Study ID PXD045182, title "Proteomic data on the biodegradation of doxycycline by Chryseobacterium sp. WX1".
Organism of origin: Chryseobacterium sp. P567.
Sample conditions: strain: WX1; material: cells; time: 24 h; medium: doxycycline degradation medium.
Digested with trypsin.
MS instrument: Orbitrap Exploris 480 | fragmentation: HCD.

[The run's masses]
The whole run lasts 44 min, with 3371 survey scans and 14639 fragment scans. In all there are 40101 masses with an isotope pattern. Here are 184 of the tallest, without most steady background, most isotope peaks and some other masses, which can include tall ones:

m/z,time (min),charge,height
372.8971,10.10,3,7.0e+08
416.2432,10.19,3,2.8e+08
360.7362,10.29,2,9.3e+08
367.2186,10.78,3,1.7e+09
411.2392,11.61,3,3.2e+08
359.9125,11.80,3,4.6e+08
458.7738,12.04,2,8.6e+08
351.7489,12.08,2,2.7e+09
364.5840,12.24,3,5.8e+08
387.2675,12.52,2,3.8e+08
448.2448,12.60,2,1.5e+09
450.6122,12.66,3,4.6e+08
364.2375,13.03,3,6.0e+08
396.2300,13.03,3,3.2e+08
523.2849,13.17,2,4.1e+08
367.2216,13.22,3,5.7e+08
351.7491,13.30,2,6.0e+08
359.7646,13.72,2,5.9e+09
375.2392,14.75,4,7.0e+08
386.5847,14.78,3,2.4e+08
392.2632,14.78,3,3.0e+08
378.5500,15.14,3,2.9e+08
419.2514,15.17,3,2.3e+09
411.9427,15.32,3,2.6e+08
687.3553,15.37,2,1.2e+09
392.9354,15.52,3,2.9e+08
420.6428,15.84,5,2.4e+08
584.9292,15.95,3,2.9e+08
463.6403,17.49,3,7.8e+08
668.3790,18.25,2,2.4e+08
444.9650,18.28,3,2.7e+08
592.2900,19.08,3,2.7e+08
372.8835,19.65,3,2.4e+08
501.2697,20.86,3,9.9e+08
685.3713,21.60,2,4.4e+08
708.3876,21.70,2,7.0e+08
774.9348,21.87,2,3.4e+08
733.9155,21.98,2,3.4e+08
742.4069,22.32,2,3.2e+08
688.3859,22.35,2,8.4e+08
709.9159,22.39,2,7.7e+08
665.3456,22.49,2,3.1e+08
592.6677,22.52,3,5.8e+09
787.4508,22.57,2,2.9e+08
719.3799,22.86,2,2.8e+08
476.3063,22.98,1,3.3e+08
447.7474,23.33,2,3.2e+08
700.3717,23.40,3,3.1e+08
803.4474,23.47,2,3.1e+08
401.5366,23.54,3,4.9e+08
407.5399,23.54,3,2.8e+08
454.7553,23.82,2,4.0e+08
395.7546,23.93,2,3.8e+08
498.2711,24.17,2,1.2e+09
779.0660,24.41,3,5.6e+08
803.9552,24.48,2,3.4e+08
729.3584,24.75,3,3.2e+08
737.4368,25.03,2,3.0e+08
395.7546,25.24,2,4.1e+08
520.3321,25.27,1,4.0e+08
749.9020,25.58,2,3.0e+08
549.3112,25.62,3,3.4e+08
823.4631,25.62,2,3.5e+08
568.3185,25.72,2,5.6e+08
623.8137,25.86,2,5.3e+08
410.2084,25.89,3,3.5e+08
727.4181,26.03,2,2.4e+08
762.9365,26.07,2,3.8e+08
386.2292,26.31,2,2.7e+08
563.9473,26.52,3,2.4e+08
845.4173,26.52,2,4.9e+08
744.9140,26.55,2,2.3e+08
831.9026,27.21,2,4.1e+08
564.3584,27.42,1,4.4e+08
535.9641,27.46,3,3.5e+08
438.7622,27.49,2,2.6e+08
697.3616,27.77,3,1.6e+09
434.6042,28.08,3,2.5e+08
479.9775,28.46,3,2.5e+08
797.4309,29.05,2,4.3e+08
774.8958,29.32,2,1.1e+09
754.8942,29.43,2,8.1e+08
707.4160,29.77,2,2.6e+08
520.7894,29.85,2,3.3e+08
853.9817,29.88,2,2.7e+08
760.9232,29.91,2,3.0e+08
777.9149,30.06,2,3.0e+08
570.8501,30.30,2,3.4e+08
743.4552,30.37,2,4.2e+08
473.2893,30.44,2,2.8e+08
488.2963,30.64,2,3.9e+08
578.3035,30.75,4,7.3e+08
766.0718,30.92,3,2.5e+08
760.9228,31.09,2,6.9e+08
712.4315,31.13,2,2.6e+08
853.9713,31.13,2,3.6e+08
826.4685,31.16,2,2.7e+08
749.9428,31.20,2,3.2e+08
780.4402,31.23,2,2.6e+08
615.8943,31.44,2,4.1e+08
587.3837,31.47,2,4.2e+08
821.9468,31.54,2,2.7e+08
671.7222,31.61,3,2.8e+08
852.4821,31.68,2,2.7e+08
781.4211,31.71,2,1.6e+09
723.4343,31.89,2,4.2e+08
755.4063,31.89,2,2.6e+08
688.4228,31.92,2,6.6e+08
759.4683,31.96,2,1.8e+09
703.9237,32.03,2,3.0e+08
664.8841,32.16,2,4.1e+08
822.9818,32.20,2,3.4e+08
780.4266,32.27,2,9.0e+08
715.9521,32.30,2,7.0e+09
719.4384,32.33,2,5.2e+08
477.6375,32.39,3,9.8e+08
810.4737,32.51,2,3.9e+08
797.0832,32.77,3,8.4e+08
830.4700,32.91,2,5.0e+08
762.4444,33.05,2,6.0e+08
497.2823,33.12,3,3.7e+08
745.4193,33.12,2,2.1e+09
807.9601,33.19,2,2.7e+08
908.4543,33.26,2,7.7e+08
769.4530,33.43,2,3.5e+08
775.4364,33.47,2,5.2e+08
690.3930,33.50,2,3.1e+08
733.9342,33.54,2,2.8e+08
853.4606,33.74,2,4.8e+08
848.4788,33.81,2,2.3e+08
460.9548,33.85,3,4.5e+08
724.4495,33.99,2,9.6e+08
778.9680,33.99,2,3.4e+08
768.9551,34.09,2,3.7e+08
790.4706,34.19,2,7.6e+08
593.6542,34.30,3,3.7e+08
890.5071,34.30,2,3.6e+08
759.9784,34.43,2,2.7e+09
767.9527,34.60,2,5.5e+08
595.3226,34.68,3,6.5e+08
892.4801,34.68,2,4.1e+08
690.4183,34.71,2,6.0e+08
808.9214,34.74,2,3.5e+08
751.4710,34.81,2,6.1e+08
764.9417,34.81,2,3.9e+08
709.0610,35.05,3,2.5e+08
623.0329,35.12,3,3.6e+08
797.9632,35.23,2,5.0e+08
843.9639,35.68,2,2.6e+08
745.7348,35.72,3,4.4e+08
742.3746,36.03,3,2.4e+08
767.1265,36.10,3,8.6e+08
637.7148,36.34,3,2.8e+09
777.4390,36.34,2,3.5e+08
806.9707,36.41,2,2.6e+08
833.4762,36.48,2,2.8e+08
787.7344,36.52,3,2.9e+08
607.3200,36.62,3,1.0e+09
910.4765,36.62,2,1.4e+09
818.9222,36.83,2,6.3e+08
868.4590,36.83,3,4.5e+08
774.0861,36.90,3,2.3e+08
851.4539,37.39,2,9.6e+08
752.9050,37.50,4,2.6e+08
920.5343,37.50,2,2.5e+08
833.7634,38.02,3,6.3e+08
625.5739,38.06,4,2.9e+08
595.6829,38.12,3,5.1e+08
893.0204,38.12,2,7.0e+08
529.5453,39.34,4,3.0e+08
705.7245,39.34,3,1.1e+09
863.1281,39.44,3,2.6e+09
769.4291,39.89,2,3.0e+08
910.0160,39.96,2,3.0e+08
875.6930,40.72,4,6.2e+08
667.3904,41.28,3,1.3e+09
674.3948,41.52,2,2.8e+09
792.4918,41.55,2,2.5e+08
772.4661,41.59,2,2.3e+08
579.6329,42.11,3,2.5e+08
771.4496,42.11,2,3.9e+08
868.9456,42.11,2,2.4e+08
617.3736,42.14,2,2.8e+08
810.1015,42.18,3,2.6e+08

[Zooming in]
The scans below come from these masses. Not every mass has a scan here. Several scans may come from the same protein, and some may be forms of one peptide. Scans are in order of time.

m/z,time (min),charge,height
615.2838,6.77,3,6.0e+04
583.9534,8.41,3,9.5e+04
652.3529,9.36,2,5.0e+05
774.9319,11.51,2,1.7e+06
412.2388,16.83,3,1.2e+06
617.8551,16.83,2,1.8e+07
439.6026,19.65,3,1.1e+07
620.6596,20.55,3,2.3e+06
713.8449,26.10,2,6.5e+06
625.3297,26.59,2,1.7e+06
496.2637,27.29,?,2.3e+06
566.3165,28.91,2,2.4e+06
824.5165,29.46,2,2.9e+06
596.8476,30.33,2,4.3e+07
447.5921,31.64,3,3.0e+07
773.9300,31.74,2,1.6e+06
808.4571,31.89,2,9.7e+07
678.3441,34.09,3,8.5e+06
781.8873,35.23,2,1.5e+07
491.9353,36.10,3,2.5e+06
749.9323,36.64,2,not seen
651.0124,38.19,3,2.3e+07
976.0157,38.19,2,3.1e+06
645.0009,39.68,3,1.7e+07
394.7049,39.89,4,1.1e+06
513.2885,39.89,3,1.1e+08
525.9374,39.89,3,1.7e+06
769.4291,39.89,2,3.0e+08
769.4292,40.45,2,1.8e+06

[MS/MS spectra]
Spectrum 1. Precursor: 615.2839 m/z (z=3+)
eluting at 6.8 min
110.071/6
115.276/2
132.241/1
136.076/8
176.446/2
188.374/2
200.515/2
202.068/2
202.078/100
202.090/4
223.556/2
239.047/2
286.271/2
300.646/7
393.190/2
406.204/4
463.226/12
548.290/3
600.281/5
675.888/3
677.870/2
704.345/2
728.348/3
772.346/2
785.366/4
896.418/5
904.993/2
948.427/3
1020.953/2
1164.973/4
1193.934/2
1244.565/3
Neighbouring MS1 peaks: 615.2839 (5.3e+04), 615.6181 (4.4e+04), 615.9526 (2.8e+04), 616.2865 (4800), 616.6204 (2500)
Putative peptide: (tmt)-SSSGSSSSYGQHGSGSR
Est. probability: 90%
Competing matches: none
Protein: Hornerin (HRNR, Q86YZ3, Homo sapiens), a common contaminant
Matched peaks:
  110.071 Imm-H
  136.076 Imm-Y
  300.646 y6 2+
  393.190 y8 2+
  406.204 y4
  463.226 y5
  548.290 b4
  600.281 y6
  704.345 b6-H2O
  728.348 y7
  785.366 y8
  896.418 b8
  948.427 y9
  1244.565 b11

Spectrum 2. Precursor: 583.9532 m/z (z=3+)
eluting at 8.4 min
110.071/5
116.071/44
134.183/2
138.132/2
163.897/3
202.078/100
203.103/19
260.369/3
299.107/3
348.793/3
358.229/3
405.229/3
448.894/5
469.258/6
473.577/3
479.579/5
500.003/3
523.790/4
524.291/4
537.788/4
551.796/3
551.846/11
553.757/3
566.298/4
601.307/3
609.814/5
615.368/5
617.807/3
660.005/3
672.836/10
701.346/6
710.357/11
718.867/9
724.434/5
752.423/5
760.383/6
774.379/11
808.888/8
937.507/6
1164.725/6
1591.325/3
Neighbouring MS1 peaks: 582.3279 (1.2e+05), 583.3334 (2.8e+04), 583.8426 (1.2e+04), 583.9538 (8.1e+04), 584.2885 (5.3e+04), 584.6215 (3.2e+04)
Putative peptide: (tmt)-QSLGHGQHGSGSGQSP
Est. probability: 99%
Competing matches: none
Protein: Hornerin (HRNR, Q86YZ3, Homo sapiens), a common contaminant
Matched peaks:
  110.071 Imm-H
  116.071 y1
  203.103 y2
  358.229 b1
  405.229 b6 2+
  469.258 b7 2+
  537.788 b8 2+
  566.298 b9 2+
  609.814 b10 2+
  615.368 b4
  672.836 b12-H2O 2+
  701.346 b13-H2O 2+
  710.357 b13 2+
  724.434 a5
  752.423 b5
  774.379 b14 2+
  808.888 b15-H2O 2+
  937.507 b7

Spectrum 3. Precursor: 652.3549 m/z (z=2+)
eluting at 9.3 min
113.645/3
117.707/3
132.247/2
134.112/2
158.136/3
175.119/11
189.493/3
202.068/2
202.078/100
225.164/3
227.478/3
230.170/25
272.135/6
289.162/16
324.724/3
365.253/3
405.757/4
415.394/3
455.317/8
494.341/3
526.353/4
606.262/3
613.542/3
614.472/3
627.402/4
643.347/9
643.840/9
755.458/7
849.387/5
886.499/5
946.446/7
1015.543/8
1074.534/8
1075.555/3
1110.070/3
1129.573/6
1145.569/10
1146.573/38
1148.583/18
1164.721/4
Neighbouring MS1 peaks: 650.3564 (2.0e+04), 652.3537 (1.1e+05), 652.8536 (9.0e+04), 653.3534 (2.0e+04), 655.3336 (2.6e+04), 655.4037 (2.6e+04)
Putative peptide: K(tmt)PATAGMENR
Est. probability: 95%
Competing matches: none
Protein: Cytosol non-specific dipeptidase (EU348_15410, A0A411DQ37, Chryseobacterium indologenes)
Matched peaks:
  175.119 y1
  230.170 tag ion
  272.135 y2-NH3
  289.162 y2
  455.317 b2
  526.353 b3
  606.262 y5
  627.402 b4
  643.347 precursor-H2O 2+
  643.840 precursor-NH3 2+
  755.458 b6
  849.387 y8
  886.499 b7
  946.446 y9
  1015.543 b8

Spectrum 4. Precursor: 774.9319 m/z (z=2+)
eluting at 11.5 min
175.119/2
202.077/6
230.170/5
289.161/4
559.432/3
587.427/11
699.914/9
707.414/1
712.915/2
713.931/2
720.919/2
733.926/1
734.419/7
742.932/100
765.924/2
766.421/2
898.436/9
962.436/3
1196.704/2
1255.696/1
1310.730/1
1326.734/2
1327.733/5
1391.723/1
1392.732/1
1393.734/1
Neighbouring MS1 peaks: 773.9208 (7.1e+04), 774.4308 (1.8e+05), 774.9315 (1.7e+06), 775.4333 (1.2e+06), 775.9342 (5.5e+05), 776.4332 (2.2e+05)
Putative peptide: (tmt)-K(tmt)PATAGM(ox)ENR
Est. probability: 90%
Competing matches: none
Protein: Cytosol non-specific dipeptidase (EU348_15410, A0A411DQ37, Chryseobacterium indologenes)
Matched peaks:
  175.119 y1
  230.170 tag ion
  289.161 y2
  559.432 a1
  587.427 b1
  742.932 precursor-CH4SO 2+
  765.924 precursor-H2O 2+
  766.421 precursor-NH3 2+
  898.436 y9-CH4SO
  962.436 y9
  1196.704 b8-CH4SO

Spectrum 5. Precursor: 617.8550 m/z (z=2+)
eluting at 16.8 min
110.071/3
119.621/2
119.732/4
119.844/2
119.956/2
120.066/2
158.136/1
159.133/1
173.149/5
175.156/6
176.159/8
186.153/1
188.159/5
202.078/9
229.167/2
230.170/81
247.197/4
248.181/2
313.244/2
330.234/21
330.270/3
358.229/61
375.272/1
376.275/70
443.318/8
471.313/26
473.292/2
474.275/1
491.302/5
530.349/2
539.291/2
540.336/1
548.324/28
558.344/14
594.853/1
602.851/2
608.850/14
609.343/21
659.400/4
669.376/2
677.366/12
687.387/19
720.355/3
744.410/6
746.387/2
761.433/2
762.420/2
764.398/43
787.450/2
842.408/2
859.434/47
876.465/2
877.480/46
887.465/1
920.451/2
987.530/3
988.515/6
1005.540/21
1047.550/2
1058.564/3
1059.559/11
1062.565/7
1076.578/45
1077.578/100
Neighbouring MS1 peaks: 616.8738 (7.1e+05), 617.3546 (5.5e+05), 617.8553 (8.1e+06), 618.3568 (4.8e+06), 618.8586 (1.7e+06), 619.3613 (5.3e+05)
Putative peptide: (tmt)-QLSEGDK(tmt)
Est. probability: 95%
Competing matches: none
Protein: Tail-specific protease (EU348_19075, A0A411DS04, Chryseobacterium indologenes)
Matched peaks:
  230.170 tag ion
  330.234 a1
  358.229 b1
  376.275 y1
  443.318 a2
  471.313 b2
  473.292 y2-H2O
  474.275 y2-NH3
  491.302 y2
  530.349 a3
  540.336 b3-H2O
  548.324 y3
  558.344 b3
  608.850 precursor-H2O 2+
  609.343 precursor-NH3 2+
  669.376 b4-H2O
  677.366 y4
  687.387 b4
  744.410 b5
  746.387 y5-H2O
  764.398 y5
  842.408 b6-NH3
  859.434 b6
  877.480 y6

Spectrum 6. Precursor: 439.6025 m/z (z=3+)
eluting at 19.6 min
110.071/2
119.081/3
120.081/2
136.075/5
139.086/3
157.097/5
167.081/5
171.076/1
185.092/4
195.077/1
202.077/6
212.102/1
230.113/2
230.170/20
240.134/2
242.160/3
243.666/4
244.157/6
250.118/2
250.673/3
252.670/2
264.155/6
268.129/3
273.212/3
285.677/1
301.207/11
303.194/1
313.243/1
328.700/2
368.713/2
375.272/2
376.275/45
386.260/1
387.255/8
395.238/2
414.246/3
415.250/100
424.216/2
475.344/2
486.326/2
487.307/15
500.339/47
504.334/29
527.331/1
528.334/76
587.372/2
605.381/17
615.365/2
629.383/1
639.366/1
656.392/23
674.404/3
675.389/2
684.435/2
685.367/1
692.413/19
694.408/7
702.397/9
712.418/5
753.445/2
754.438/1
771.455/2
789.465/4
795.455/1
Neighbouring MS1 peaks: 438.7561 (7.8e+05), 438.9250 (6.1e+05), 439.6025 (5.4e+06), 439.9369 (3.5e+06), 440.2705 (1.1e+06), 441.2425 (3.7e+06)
Putative peptide: (tmt)-ANIPSTQK(tmt)
Est. probability: 99%
Competing matches: none
Protein: Cytosol non-specific dipeptidase (EU348_15410, A0A411DQ37, Chryseobacterium indologenes)
Matched peaks:
  157.097 int. PS-CO
  167.081 int. PS-H2O
  185.092 int. PS
  212.102 int. TQ-H2O
  230.113 int. TQ
  230.170 tag ion
  244.157 y2-NH3 2+
  252.670 y2 2+
  273.212 a1
  301.207 b1
  303.194 y3 2+
  376.275 y1
  387.255 a2
  395.238 y5 2+
  415.250 b2
  486.326 y2-H2O
  487.307 y2-NH3
  500.339 a3
  504.334 y2
  528.334 b3
  587.372 y3-H2O
  605.381 y3
  674.404 y4-H2O
  675.389 y4-NH3
  692.413 y4
  694.408 b5-H2O
  712.418 b5
  771.455 y5-H2O
  789.465 y5
  795.455 b6-H2O

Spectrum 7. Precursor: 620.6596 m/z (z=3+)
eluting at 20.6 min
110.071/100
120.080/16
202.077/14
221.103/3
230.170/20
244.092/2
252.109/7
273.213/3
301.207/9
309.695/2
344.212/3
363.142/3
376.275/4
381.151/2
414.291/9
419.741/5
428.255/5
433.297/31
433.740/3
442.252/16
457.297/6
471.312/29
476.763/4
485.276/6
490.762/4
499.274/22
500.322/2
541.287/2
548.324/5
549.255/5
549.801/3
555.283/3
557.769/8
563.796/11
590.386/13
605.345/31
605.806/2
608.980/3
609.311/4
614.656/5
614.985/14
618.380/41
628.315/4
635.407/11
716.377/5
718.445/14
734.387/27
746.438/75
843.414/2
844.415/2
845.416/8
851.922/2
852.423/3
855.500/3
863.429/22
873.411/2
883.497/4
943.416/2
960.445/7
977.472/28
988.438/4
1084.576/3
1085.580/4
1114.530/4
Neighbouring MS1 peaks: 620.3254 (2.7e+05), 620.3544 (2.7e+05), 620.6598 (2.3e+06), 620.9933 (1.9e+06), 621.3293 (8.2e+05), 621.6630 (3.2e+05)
Putative peptide: (tmt)-AIGFQHNEEGDK(tmt)G
Est. probability: 99%
Competing matches: none
Protein: ATP-binding protein (EU348_08260, A0A411DLJ6, Chryseobacterium indologenes)
Matched peaks:
  110.071 Imm-H
  120.080 Imm-F
  230.170 tag ion
  244.092 int. NE
  252.109 int. HN
  273.213 a1
  301.207 b1
  363.142 int. HNE-H2O
  381.151 int. HNE
  414.291 b2
  433.297 y2
  433.740 b6-NH3 2+
  442.252 b6 2+
  471.312 b3
  490.762 b7-NH3 2+
  499.274 b7 2+
  548.324 y3
  549.255 y8-NH3 2+
  555.283 b8-NH3 2+
  557.769 y8 2+
  563.796 b8 2+
  590.386 a4
  605.345 y4
  614.656 precursor-H2O 3+
  614.985 precursor-NH3 3+
  618.380 b4
  628.315 b9 2+
  716.377 y5-H2O
  718.445 a5
  734.387 y5
  746.438 b5
  845.416 y6-H2O
  855.500 a6
  863.429 y6
  883.497 b6
  960.445 y7-NH3
  977.472 y7
  1114.530 y8

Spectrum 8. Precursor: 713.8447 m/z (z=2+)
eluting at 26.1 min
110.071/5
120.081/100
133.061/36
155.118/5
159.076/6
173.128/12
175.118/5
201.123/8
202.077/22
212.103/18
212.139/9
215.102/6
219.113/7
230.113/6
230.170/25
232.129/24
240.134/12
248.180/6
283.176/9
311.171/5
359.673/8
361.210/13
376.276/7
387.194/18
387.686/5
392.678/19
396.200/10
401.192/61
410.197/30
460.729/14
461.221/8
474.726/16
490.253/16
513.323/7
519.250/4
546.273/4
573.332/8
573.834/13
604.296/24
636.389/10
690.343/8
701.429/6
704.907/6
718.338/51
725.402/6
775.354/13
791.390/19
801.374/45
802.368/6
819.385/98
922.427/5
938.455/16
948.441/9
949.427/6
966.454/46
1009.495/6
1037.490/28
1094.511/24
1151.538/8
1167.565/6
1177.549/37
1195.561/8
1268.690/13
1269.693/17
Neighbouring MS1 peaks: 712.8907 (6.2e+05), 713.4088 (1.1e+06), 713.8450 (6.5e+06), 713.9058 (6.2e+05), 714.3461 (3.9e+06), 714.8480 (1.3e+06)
Putative peptide: (tmt)-MENNTFAGTVN
Est. probability: 99%
Competing matches: none
Protein: Translocation/assembly module TamB (EU348_06300, A0A411DKE7, Chryseobacterium indologenes)
Matched peaks:
  120.081 Imm-F
  133.061 y1
  159.076 int. GT
  173.128 int. TV-CO
  201.123 int. TV
  212.103 int. AGT-H2O
  215.102 y2-NH3
  219.113 int. FA
  230.113 int. AGT
  230.170 tag ion
  232.129 y2
  361.210 b1
  490.253 b2
  604.296 b3
  690.343 a4
  718.338 b4
  791.390 a5
  801.374 b5-H2O
  819.385 b5
  938.455 a6
  948.441 b6-H2O
  949.427 b6-NH3
  966.454 b6
  1009.495 a7
  1037.490 b7
  1094.511 b8
  1167.565 a9
  1177.549 b9-H2O
  1195.561 b9

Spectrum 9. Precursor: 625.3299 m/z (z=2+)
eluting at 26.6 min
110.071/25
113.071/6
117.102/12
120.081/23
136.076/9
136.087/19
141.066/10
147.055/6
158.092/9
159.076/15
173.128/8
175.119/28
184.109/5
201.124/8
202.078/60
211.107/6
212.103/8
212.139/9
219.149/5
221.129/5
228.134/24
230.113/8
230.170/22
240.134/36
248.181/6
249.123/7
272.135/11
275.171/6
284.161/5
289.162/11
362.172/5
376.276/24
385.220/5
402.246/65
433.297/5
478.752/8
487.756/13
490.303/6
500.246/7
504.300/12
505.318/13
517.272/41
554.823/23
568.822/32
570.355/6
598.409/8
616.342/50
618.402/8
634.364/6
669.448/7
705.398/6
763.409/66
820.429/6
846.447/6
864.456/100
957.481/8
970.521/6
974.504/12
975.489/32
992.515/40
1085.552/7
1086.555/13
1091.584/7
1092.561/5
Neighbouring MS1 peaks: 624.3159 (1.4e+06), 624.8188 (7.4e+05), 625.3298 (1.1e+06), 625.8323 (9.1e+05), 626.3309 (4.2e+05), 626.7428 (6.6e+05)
Putative peptide: GTVQTFVDLNR
Est. probability: 99%
Competing matches: none
Protein: Tail-specific protease (EU348_19075, A0A411DS04, Chryseobacterium indologenes)
Matched peaks:
  120.081 Imm-F
  141.066 b2-H2O
  158.092 y1-NH3
  159.076 b2
  173.128 int. TV-CO
  175.119 y1
  201.124 int. TV
  212.103 int. QT-H2O
  221.129 int. TF-CO
  228.134 int. VQ
  230.113 int. QT
  240.134 b3-H2O
  249.123 int. TF
  272.135 y2-NH3
  289.162 y2
  362.172 int. FVD
  385.220 y3-NH3
  402.246 y3
  487.756 y8-H2O 2+
  500.246 y4-NH3
  517.272 y4
  616.342 y5
  763.409 y6
  846.447 y7-H2O
  864.456 y7
  974.504 y8-H2O
  975.489 y8-NH3
  992.515 y8
  1091.584 y9

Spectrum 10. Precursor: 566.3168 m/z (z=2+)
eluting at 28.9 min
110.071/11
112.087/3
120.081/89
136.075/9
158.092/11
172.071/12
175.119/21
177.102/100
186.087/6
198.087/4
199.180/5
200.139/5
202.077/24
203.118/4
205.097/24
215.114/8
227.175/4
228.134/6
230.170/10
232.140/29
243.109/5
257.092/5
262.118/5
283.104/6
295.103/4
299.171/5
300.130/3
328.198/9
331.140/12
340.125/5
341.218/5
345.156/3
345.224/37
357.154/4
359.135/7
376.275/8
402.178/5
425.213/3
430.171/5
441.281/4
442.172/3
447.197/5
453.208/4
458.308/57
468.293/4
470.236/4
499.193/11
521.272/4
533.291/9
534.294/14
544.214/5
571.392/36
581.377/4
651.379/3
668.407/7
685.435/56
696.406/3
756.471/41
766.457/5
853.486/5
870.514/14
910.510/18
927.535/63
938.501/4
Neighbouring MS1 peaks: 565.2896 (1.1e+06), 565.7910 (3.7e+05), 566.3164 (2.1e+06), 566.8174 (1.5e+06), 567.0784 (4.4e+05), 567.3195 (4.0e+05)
Putative peptide: GFGNANIILGR
Est. probability: 99%
Competing matches: none
Protein: Cytosol non-specific dipeptidase (EU348_15410, A0A411DQ37, Chryseobacterium indologenes)
Matched peaks:
  112.087 Imm-R-NH3
  120.081 Imm-F
  158.092 y1-NH3
  172.071 int. GN
  175.119 y1
  177.102 a2
  186.087 int. NA
  199.180 int. II-CO
  200.139 int. NI-CO
  205.097 b2
  215.114 y2-NH3
  227.175 int. II
  228.134 int. NI
  232.140 y2
  243.109 int. GNA
  262.118 b3
  299.171 int. ANI
  300.130 int. NAN
  328.198 y3-NH3
  341.218 int. NII
  345.224 y3
  357.154 int. GNAN
  359.135 b4-NH3
  430.171 b5-NH3
  441.281 y4-NH3
  447.197 b5
  458.308 y4
  544.214 b6-NH3
  571.392 y5
  668.407 y6-NH3
  685.435 y6
  756.471 y7
  853.486 y8-NH3
  870.514 y8
  910.510 y9-NH3
  927.535 y9

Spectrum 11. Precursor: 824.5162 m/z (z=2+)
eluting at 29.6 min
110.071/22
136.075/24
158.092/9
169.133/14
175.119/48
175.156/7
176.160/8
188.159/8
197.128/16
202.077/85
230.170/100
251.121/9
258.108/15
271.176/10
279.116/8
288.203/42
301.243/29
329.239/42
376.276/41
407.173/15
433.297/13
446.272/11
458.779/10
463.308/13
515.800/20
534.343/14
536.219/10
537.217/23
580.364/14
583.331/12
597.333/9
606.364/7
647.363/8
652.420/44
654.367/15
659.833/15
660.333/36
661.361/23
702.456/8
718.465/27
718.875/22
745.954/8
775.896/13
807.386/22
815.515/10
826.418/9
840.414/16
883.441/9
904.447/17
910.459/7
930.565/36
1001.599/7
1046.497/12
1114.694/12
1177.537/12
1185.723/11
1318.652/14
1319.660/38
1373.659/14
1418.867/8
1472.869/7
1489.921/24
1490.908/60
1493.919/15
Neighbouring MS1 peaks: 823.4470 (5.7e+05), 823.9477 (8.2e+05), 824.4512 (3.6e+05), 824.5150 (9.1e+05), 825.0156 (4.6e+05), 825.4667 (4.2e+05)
Putative peptide: (tmt)-DK(tmt)LDALASK(tmt)
Est. probability: 99%
Competing matches: none
Protein: ATP-dependent zinc metalloprotease FtsH (hflB, A0A411DRB5, Chryseobacterium indologenes)
Matched peaks:
  230.170 tag ion
  376.276 y1
  463.308 y2
  534.343 y3
  652.420 y8 2+
  702.456 b2
  718.465 y5
  815.515 precursor-H2O 2+
  930.565 b4
  1001.599 b5
  1114.694 b6
  1185.723 b7

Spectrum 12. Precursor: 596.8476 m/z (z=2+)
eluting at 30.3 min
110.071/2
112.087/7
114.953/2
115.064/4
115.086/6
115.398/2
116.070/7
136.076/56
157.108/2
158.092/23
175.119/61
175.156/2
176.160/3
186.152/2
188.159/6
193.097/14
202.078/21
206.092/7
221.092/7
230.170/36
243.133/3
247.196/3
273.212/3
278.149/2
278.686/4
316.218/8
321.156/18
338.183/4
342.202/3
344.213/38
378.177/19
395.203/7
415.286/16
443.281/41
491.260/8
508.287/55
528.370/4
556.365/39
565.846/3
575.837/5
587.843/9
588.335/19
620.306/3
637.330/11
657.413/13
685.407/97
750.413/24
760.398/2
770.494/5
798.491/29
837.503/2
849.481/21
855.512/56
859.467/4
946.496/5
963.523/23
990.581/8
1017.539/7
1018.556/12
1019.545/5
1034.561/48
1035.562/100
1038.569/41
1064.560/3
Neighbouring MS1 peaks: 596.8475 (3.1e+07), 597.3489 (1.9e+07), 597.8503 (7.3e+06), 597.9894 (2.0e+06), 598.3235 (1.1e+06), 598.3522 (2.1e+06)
Putative peptide: (tmt)-NVLELGYR
Est. probability: 99%
Competing matches: none
Protein: N-acetyltransferase (EU348_04430, A0A411DJ96, Chryseobacterium indologenes)
Matched peaks:
  112.087 Imm-R-NH3
  136.076 Imm-Y
  157.108 y1-H2O
  158.092 y1-NH3
  175.119 y1
  193.097 int. GY-CO
  221.092 int. GY
  230.170 tag ion
  243.133 int. LE
  316.218 a1
  321.156 y2-NH3
  338.183 y2
  342.202 int. VLE
  344.213 b1
  378.177 y3-NH3
  395.203 y3
  415.286 a2
  443.281 b2
  491.260 y4-NH3
  508.287 y4
  528.370 a3
  556.365 b3
  587.843 precursor-H2O 2+
  588.335 precursor-NH3 2+
  620.306 y5-NH3
  637.330 y5
  657.413 a4
  685.407 b4
  750.413 y6
  770.494 a5
  798.491 b5
  837.503 b6-H2O
  849.481 y7
  855.512 b6

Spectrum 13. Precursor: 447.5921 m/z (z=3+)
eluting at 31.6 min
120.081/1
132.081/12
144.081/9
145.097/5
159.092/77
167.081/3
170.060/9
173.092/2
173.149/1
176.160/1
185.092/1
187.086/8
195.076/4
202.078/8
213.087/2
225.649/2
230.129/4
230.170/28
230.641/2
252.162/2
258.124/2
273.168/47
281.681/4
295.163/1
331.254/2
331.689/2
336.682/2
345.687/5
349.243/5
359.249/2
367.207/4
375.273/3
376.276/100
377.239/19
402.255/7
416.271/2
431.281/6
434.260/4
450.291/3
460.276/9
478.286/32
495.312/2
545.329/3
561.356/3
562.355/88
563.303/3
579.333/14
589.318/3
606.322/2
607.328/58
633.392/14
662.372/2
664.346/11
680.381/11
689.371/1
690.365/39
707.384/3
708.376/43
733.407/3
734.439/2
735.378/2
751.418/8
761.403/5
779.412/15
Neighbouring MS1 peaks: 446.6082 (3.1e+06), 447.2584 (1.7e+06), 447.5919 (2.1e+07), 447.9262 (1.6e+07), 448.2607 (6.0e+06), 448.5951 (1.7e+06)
Putative peptide: (tmt)-FTETAWK(tmt)
Est. probability: 99%
Competing matches: none
Protein: DUF4254 domain-containing protein (EU348_19860, A0A411DSK4, Chryseobacterium indologenes)
Matched peaks:
  120.081 Imm-F
  145.097 int. TA-CO
  159.092 Imm-W
  173.092 int. TA
  230.129 int. AW-CO
  230.170 tag ion
  258.124 int. AW
  273.168 y2-NH3 2+
  281.681 y2 2+
  349.243 a1
  359.249 y1-NH3
  376.276 y1
  377.239 b1
  450.291 a2
  460.276 b2-H2O
  478.286 b2
  545.329 y2-NH3
  562.355 y2
  579.333 a3
  589.318 b3-H2O
  607.328 b3
  633.392 y3
  680.381 a4
  690.365 b4-H2O
  708.376 b4
  734.439 y4
  751.418 a5
  761.403 b5-H2O
  779.412 b5

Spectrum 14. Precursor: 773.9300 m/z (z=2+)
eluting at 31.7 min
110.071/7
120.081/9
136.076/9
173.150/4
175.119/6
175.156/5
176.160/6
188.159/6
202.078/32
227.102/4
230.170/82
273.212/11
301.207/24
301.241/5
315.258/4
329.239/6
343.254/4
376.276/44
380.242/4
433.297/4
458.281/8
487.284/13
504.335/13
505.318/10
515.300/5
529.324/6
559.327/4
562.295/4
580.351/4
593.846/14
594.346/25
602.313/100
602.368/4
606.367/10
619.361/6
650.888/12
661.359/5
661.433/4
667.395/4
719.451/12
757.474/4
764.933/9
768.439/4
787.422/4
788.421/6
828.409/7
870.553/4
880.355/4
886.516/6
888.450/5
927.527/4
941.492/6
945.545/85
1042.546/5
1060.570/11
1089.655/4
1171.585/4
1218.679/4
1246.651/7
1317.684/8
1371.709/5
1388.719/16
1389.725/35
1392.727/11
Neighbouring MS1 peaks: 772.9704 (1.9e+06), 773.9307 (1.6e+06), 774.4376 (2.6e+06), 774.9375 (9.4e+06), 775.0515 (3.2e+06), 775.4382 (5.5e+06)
Putative peptide: (tmt)-AWDPELTEK(tmt)
Est. probability: 99%
Competing matches: none
Protein: ATP-dependent zinc metalloprotease FtsH (hflB, A0A411DRB5, Chryseobacterium indologenes)
Matched peaks:
  227.102 int. PE
  230.170 tag ion
  273.212 a1
  301.207 b1
  376.276 y1
  487.284 b2
  505.318 y2
  602.313 b3
  606.367 y3
  719.451 y4
  828.409 b5
  927.527 y6-H2O
  941.492 b6
  945.545 y6
  1042.546 b7
  1060.570 y7
  1171.585 b8
  1246.651 y8

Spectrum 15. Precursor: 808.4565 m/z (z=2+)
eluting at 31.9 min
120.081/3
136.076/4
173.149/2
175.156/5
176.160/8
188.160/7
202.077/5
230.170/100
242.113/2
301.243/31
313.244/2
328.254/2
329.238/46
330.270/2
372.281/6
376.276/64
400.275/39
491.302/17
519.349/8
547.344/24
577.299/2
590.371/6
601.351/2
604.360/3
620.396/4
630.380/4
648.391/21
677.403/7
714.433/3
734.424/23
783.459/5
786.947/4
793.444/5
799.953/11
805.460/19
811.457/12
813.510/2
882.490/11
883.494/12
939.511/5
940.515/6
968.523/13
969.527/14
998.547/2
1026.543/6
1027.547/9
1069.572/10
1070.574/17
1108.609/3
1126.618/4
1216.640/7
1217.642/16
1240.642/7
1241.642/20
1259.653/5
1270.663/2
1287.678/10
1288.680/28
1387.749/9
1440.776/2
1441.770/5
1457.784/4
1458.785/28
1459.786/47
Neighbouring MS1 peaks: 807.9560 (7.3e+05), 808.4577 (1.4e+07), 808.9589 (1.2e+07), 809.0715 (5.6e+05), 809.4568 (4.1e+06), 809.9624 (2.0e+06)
Putative peptide: (tmt)-VAFTYAGSVDK(tmt)
Est. probability: 99%
Competing matches: none
Protein: 3-oxoacyl-[acyl-carrier-protein] reductase (fabG, A0A1Z3W666, Chryseobacterium indologenes)
Matched peaks:
  120.081 Imm-F
  136.076 Imm-Y
  230.170 tag ion
  301.243 a1
  329.238 b1
  372.281 a2
  376.276 y1
  400.275 b2
  491.302 y2
  519.349 a3
  547.344 b3
  590.371 y3
  620.396 a4
  630.380 b4-H2O
  648.391 b4
  677.403 y4
  734.424 y5
  783.459 a5
  793.444 b5-H2O
  805.460 y6
  811.457 b5
  882.490 b6
  883.494 b6 isotope
  939.511 b7
  968.523 y7
  969.527 y7 isotope
  998.547 a8
  1026.543 b8
  1069.572 y8
  1216.640 y9
  1240.642 b10
  1287.678 y10

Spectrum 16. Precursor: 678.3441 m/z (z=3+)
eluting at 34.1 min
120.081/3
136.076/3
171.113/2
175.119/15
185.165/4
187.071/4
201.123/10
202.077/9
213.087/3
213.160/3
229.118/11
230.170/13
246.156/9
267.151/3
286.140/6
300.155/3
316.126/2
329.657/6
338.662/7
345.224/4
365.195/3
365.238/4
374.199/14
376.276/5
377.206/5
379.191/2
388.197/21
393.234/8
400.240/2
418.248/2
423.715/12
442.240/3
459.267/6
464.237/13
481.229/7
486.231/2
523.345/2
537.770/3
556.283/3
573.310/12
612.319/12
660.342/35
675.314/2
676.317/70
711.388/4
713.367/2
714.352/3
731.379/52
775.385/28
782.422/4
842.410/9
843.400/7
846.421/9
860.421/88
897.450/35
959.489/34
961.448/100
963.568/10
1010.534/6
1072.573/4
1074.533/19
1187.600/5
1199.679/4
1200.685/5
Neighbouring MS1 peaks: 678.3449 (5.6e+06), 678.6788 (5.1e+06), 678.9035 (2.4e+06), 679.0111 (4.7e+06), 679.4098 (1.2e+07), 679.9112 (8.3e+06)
Putative peptide: (tmt)-M(ox)SPDVADLVEASNNVAR
Est. probability: 99%
Competing matches: none
Protein: Cytosol non-specific dipeptidase (EU348_15410, A0A411DQ37, Chryseobacterium indologenes)
Matched peaks:
  171.113 int. VA
  175.119 y1
  185.165 int. LV-CO
  187.071 int. AD
  201.123 int. DL-CO
  213.087 int. PD
  213.160 int. LV
  229.118 int. DL
  230.170 tag ion
  246.156 y2
  286.140 int. DVA
  300.155 int. ADL
  316.126 int. SNN
  345.224 y3
  377.206 b1
  400.240 b2-CH4SO
  442.240 y4-NH3
  459.267 y4
  464.237 b2
  556.283 y5-NH3
  573.310 y5
  612.319 b4-CH4SO
  660.342 y6
  676.317 b4
  711.388 b5-CH4SO
  713.367 y7-H2O
  714.352 y7-NH3
  731.379 y7
  775.385 b5
  782.422 b6-CH4SO
  842.410 y8-H2O
  843.400 y8-NH3
  846.421 b6
  860.421 y8
  897.450 b7-CH4SO
  959.489 y9
  961.448 b7
  1010.534 b8-CH4SO
  1072.573 y10
  1074.533 b8
  1187.600 y11

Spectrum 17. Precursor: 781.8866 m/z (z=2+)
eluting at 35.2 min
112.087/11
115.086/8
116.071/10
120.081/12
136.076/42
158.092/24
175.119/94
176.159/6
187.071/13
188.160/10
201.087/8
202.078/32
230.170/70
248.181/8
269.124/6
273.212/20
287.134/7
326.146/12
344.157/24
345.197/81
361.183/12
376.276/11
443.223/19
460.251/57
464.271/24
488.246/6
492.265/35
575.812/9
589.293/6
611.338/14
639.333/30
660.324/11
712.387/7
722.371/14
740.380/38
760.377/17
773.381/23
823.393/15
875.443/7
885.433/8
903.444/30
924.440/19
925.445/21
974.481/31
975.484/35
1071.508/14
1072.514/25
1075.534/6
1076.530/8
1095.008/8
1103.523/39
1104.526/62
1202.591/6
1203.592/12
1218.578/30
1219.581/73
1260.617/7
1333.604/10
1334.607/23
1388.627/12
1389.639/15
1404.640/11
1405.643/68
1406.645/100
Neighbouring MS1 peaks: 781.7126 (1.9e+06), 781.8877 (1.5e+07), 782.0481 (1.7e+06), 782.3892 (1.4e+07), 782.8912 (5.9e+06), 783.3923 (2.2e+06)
Putative peptide: (tmt)-DFFTYAEVGER
Est. probability: 99%
Competing matches: none
Protein: Tail-specific protease (EU348_19075, A0A411DS04, Chryseobacterium indologenes)
Matched peaks:
  112.087 Imm-R-NH3
  120.081 Imm-F
  136.076 Imm-Y
  158.092 y1-NH3
  175.119 y1
  187.071 int. GE
  201.087 int. AE
  230.170 tag ion
  287.134 y2-NH3
  344.157 y3-NH3
  345.197 b1
  361.183 y3
  443.223 y4-NH3
  460.251 y4
  464.271 a2
  492.265 b2
  589.293 y5
  611.338 a3
  639.333 b3
  660.324 y6
  712.387 a4
  722.371 b4-H2O
  740.380 b4
  773.381 precursor-NH3 2+
  823.393 y7
  875.443 a5
  885.433 b5-H2O
  903.444 b5
  924.440 y8
  925.445 y8 isotope
  974.481 b6
  975.484 b6 isotope
  1071.508 y9
  1075.534 a7
  1076.530 a7 isotope
  1103.523 b7
  1202.591 b8
  1218.578 y10

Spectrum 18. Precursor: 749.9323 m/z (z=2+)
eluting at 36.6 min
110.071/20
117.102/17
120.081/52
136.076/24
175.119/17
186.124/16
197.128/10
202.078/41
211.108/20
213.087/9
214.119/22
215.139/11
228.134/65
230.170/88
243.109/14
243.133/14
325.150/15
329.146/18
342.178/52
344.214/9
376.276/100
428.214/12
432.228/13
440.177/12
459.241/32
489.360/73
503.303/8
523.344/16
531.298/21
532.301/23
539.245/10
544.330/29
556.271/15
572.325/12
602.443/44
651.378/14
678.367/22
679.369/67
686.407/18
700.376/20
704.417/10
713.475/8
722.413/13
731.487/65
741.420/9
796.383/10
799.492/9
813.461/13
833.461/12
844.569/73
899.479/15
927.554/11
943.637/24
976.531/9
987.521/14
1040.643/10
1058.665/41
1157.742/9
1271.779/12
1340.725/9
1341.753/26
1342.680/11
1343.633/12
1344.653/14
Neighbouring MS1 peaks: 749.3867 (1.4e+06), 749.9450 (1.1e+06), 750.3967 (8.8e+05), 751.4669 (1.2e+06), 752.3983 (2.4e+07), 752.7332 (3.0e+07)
Putative peptide: (tmt)-NDIQLYFK(tmt)
Est. probability: 90%
Competing matches: none
Protein: Translocation/assembly module TamB (EU348_06300, A0A411DKE7, Chryseobacterium indologenes)
Matched peaks:
  120.081 Imm-F
  136.076 Imm-Y
  230.170 tag ion
  344.214 b1
  376.276 y1
  459.241 b2
  523.344 y2
  544.330 a3
  572.325 b3
  686.407 y3
  741.420 precursor-NH3 2+
  799.492 y4
  813.461 b5
  927.554 y5
  976.531 b6
  1040.643 y6

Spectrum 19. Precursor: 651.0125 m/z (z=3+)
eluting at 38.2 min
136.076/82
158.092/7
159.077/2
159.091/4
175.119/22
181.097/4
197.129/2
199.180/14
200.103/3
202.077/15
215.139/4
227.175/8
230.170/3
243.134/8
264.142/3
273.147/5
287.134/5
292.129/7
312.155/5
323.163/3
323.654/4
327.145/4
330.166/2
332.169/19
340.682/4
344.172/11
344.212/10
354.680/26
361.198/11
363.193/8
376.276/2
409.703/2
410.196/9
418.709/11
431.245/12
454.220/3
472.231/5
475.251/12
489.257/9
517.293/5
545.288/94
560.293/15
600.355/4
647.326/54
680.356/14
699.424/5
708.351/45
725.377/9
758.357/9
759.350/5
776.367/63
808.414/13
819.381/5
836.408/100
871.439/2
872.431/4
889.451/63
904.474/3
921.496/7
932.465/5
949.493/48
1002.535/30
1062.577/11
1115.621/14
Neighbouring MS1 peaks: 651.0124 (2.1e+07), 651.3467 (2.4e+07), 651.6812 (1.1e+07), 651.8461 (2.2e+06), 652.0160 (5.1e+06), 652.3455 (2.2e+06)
Putative peptide: (tmt)-NSNYQLLLESAQWR
Est. probability: 99%
Competing matches: none
Protein: Tail-specific protease (EU348_19075, A0A411DS04, Chryseobacterium indologenes)
Matched peaks:
  136.076 Imm-Y
  158.092 y1-NH3
  159.077 int. SA
  159.091 Imm-W
  175.119 y1
  199.180 int. LL-CO
  200.103 int. AQ
  215.139 int. LE-CO
  227.175 int. LL
  230.170 tag ion
  243.134 int. LE
  287.134 int. SAQ
  292.129 int. YQ
  312.155 int. LES-H2O
  330.166 int. LES
  344.172 y2-NH3
  344.212 b1
  361.198 y2
  431.245 b2
  472.231 y3-NH3
  489.257 y3
  517.293 a3
  545.288 b3
  560.293 y4
  647.326 y5
  680.356 a4
  708.351 b4
  758.357 y6-H2O
  776.367 y6
  808.414 a5
  819.381 b5-NH3
  836.408 b5
  871.439 y7-H2O
  872.431 y7-NH3
  889.451 y7
  921.496 a6
  932.465 b6-NH3
  949.493 b6
  1002.535 y8
  1062.577 b7
  1115.621 y9

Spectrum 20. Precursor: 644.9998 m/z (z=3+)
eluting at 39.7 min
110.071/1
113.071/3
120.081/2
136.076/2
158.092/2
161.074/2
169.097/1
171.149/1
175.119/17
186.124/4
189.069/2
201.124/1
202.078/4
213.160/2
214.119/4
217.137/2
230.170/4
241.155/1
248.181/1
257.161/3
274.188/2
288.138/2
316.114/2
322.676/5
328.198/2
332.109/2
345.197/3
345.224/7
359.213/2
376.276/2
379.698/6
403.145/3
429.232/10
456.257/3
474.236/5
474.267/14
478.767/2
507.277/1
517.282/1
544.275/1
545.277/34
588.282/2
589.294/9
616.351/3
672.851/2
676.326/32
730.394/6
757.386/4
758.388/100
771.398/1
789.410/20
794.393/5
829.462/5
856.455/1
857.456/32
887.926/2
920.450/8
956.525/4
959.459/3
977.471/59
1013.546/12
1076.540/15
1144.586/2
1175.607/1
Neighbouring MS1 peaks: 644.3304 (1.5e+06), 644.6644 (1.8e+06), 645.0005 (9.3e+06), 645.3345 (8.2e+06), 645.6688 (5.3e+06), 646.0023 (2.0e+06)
Putative peptide: (tmt)-EDAVNVVGMLSDEAVR
Est. probability: 99%
Competing matches: none
Protein: Tail-specific protease (EU348_19075, A0A411DS04, Chryseobacterium indologenes)
Matched peaks:
  158.092 y1-NH3
  161.074 int. GM-CO
  175.119 y1
  186.124 int. VN-CO
  189.069 int. GM
  201.124 int. LS
  214.119 int. VN
  230.170 tag ion
  257.161 y2-NH3
  274.188 y2
  288.138 int. VGM
  316.114 int. DEA
  328.198 y3-NH3
  332.109 int. SDE
  345.224 y3
  359.213 b1
  403.145 int. SDEA
  456.257 y4-H2O
  474.236 b2
  474.267 y4
  517.282 a3
  545.277 b3
  589.294 y5
  676.326 y6
  730.394 a5
  758.388 b5
  771.398 y7-H2O
  789.410 y7
  829.462 a6
  857.456 b6
  920.450 y8
  956.525 b7
  959.459 y9-H2O
  977.471 y9
  1013.546 b8
  1076.540 y10
  1144.586 b9
  1175.607 y11

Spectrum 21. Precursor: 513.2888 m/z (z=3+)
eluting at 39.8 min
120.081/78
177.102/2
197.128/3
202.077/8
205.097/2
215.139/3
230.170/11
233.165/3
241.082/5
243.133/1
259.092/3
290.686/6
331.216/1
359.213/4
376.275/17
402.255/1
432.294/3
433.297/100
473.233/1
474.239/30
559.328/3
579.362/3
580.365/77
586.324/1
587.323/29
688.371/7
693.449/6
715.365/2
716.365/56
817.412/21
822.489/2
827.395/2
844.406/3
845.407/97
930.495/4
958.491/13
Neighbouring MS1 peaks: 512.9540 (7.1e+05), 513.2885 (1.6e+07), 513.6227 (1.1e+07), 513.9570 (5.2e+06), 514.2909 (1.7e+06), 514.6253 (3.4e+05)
Putative peptide: (tmt)-EDLEEIFGK(tmt)
Est. probability: 99%
Competing matches: none
Protein: ATP-dependent zinc metalloprotease FtsH (hflB, A0A411DRB5, Chryseobacterium indologenes)
Matched peaks:
  120.081 Imm-F
  177.102 int. FG-CO
  205.097 int. FG
  215.139 int. LE-CO
  230.170 tag ion
  241.082 int. EE-H2O
  243.133 int. LE
  259.092 int. EE
  290.686 y3 2+
  331.216 a1
  359.213 b1
  376.275 y1
  433.297 y2
  474.239 b2
  559.328 a3
  580.365 y3
  587.323 b3
  688.371 a4
  693.449 y4
  716.365 b4
  817.412 a5
  822.489 y5
  827.395 b5-H2O
  845.407 b5
  930.495 a6
  958.491 b6

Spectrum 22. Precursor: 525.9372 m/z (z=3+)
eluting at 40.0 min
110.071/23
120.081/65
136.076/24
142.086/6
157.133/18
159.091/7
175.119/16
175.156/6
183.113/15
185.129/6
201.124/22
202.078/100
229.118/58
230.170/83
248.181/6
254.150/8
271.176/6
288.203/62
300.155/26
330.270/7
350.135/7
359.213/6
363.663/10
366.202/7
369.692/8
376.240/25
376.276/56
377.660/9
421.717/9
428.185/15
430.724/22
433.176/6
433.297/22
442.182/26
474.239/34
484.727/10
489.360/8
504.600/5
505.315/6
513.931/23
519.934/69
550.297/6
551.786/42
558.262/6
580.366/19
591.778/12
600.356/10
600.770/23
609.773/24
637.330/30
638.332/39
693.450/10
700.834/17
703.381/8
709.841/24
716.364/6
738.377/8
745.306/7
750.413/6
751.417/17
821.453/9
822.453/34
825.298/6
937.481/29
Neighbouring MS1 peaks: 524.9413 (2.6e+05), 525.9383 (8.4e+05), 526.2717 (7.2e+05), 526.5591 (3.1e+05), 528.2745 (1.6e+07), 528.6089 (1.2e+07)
Compared with scan 21, this peptide measures about 37.95 Da heavier. The peaks in common include that scan's b1, b2, b4, y1, y2, y3 and y4.
Putative peptide: (tmt)-EDLEEIFGK(tmt) and a calcium ion in place of two protons (+37.947 Da), position not fixed by the fragments
Est. probability: 90%
Competing matches: none
Protein: ATP-dependent zinc metalloprotease FtsH (hflB, A0A411DRB5, Chryseobacterium indologenes)
Matched peaks:
  120.081 Imm-F
  230.170 tag ion
  359.213 b1
  376.276 y1
  421.717 y5-H2O 2+
  430.724 y5 2+
  433.297 y2
  474.239 b2
  519.934 precursor-H2O 3+
  551.786 y7 2+
  580.366 y3
  693.450 y4
  716.364 b4

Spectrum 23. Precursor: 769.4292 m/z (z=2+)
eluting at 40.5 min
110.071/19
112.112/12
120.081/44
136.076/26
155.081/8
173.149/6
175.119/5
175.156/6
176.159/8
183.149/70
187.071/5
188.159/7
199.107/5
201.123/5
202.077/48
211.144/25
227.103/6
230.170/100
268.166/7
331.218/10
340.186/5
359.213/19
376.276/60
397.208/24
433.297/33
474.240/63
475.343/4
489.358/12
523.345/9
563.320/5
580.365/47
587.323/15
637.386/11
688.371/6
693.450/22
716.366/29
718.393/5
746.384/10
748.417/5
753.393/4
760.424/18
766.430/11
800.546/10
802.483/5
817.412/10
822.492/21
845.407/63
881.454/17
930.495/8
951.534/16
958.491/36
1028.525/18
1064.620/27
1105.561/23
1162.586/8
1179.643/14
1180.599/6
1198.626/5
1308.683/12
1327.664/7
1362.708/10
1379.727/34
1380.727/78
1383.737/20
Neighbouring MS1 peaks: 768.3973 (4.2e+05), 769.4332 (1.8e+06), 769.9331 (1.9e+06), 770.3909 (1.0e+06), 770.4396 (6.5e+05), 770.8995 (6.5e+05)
Same neutral mass as scan 21, in a different charge state. The peaks in common include scan 21's b4, b5, b6, y1, y2, y3, y4 and y5.
Putative peptide: (tmt)-EDLEEIFGK(tmt)
Est. probability: 99%
Competing matches: none
Protein: ATP-dependent zinc metalloprotease FtsH (hflB, A0A411DRB5, Chryseobacterium indologenes)
Matched peaks:
  120.081 Imm-F
  230.170 tag ion
  331.218 a1
  359.213 b1
  376.276 y1
  433.297 y2
  474.240 b2
  580.365 y3
  587.323 b3
  688.371 a4
  693.450 y4
  716.366 b4
  760.424 precursor-H2O 2+
  817.412 a5
  822.492 y5
  845.407 b5
  930.495 a6
  951.534 y6
  958.491 b6
  1064.620 y7
  1105.561 b7
  1162.586 b8
  1179.643 y8

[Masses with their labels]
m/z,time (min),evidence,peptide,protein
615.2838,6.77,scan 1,(tmt)-SSSGSSSSYGQHGSGSR,"HRNR of Homo sapiens, a contaminant"
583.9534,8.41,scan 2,(tmt)-QSLGHGQHGSGSGQSP,"HRNR of Homo sapiens, a contaminant"
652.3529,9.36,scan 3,K(tmt)PATAGMENR,Cytosol non-specific dipeptidase (A0A411DQ37)
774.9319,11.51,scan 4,(tmt)-K(tmt)PATAGM(ox)ENR,Cytosol non-specific dipeptidase (A0A411DQ37)
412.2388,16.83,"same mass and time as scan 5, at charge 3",(tmt)-QLSEGDK(tmt),Tail-specific protease (A0A411DS04)
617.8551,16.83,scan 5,(tmt)-QLSEGDK(tmt),Tail-specific protease (A0A411DS04)
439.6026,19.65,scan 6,(tmt)-ANIPSTQK(tmt),Cytosol non-specific dipeptidase (A0A411DQ37)
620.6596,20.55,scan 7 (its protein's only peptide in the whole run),(tmt)-AIGFQHNEEGDK(tmt)G,ATP-binding protein (A0A411DLJ6) (rests on one peptide)
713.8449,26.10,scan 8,(tmt)-MENNTFAGTVN,Translocation/assembly module TamB (A0A411DKE7)
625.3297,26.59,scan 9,GTVQTFVDLNR,Tail-specific protease (A0A411DS04)
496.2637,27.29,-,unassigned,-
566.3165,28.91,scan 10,GFGNANIILGR,Cytosol non-specific dipeptidase (A0A411DQ37)
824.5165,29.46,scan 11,(tmt)-DK(tmt)LDALASK(tmt),hflB
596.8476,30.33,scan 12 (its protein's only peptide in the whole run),(tmt)-NVLELGYR,N-acetyltransferase (A0A411DJ96) (rests on one peptide)
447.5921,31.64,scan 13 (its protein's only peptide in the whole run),(tmt)-FTETAWK(tmt),DUF4254 domain-containing protein (A0A411DSK4) (rests on one peptide)
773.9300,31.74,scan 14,(tmt)-AWDPELTEK(tmt),hflB
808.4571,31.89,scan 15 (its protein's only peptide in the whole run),(tmt)-VAFTYAGSVDK(tmt),fabG (rests on one peptide)
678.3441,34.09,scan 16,(tmt)-M(ox)SPDVADLVEASNNVAR,Cytosol non-specific dipeptidase (A0A411DQ37)
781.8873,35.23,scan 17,(tmt)-DFFTYAEVGER,Tail-specific protease (A0A411DS04)
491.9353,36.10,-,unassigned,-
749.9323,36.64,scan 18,(tmt)-NDIQLYFK(tmt),Translocation/assembly module TamB (A0A411DKE7)
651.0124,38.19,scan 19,(tmt)-NSNYQLLLESAQWR,Tail-specific protease (A0A411DS04)
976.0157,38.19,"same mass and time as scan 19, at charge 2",(tmt)-NSNYQLLLESAQWR,Tail-specific protease (A0A411DS04)
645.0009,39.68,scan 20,(tmt)-EDAVNVVGMLSDEAVR,Tail-specific protease (A0A411DS04)
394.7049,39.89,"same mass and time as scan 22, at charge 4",(tmt)-EDLEEIFGK(tmt) with a calcium ion in place of two protons (+37.947 Da); the site is not settled,hflB
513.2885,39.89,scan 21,(tmt)-EDLEEIFGK(tmt),hflB
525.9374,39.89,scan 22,(tmt)-EDLEEIFGK(tmt) with a calcium ion in place of two protons (+37.947 Da) (unlocalised),hflB
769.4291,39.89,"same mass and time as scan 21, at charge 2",(tmt)-EDLEEIFGK(tmt),hflB
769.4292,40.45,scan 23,(tmt)-EDLEEIFGK(tmt),hflB

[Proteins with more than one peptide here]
- Scans 1 and 2: 2 peptides of Hornerin (HRNR, Q86YZ3, Homo sapiens), a common contaminant. These scans cover residues 275-291 and 992-1007 of its 2850 residues.
- Scans 3, 4, 6, 10 and 16: 4 peptides of Cytosol non-specific dipeptidase (EU348_15410, A0A411DQ37, Chryseobacterium indologenes). These scans cover residues 58-67, 220-230, 329-345 and 458-465 of its 480 residues.
- Scans 5, 9, 17, 19 and 20: 5 peptides of Tail-specific protease (EU348_19075, A0A411DS04, Chryseobacterium indologenes). These scans cover residues 298-304, 314-329, 510-520, 559-569 and 607-620 of its 709 residues.
- Scans 8 and 18: 2 peptides of Translocation/assembly module TamB (EU348_06300, A0A411DKE7, Chryseobacterium indologenes). These scans cover residues 172-179 and 370-380 of its 1675 residues.
- Scans 11, 14, 21, 22 and 23: 3 peptides of ATP-dependent zinc metalloprotease FtsH (hflB, A0A411DRB5, Chryseobacterium indologenes). These scans cover residues 599-607, 617-625 and 627-635 of its 673 residues.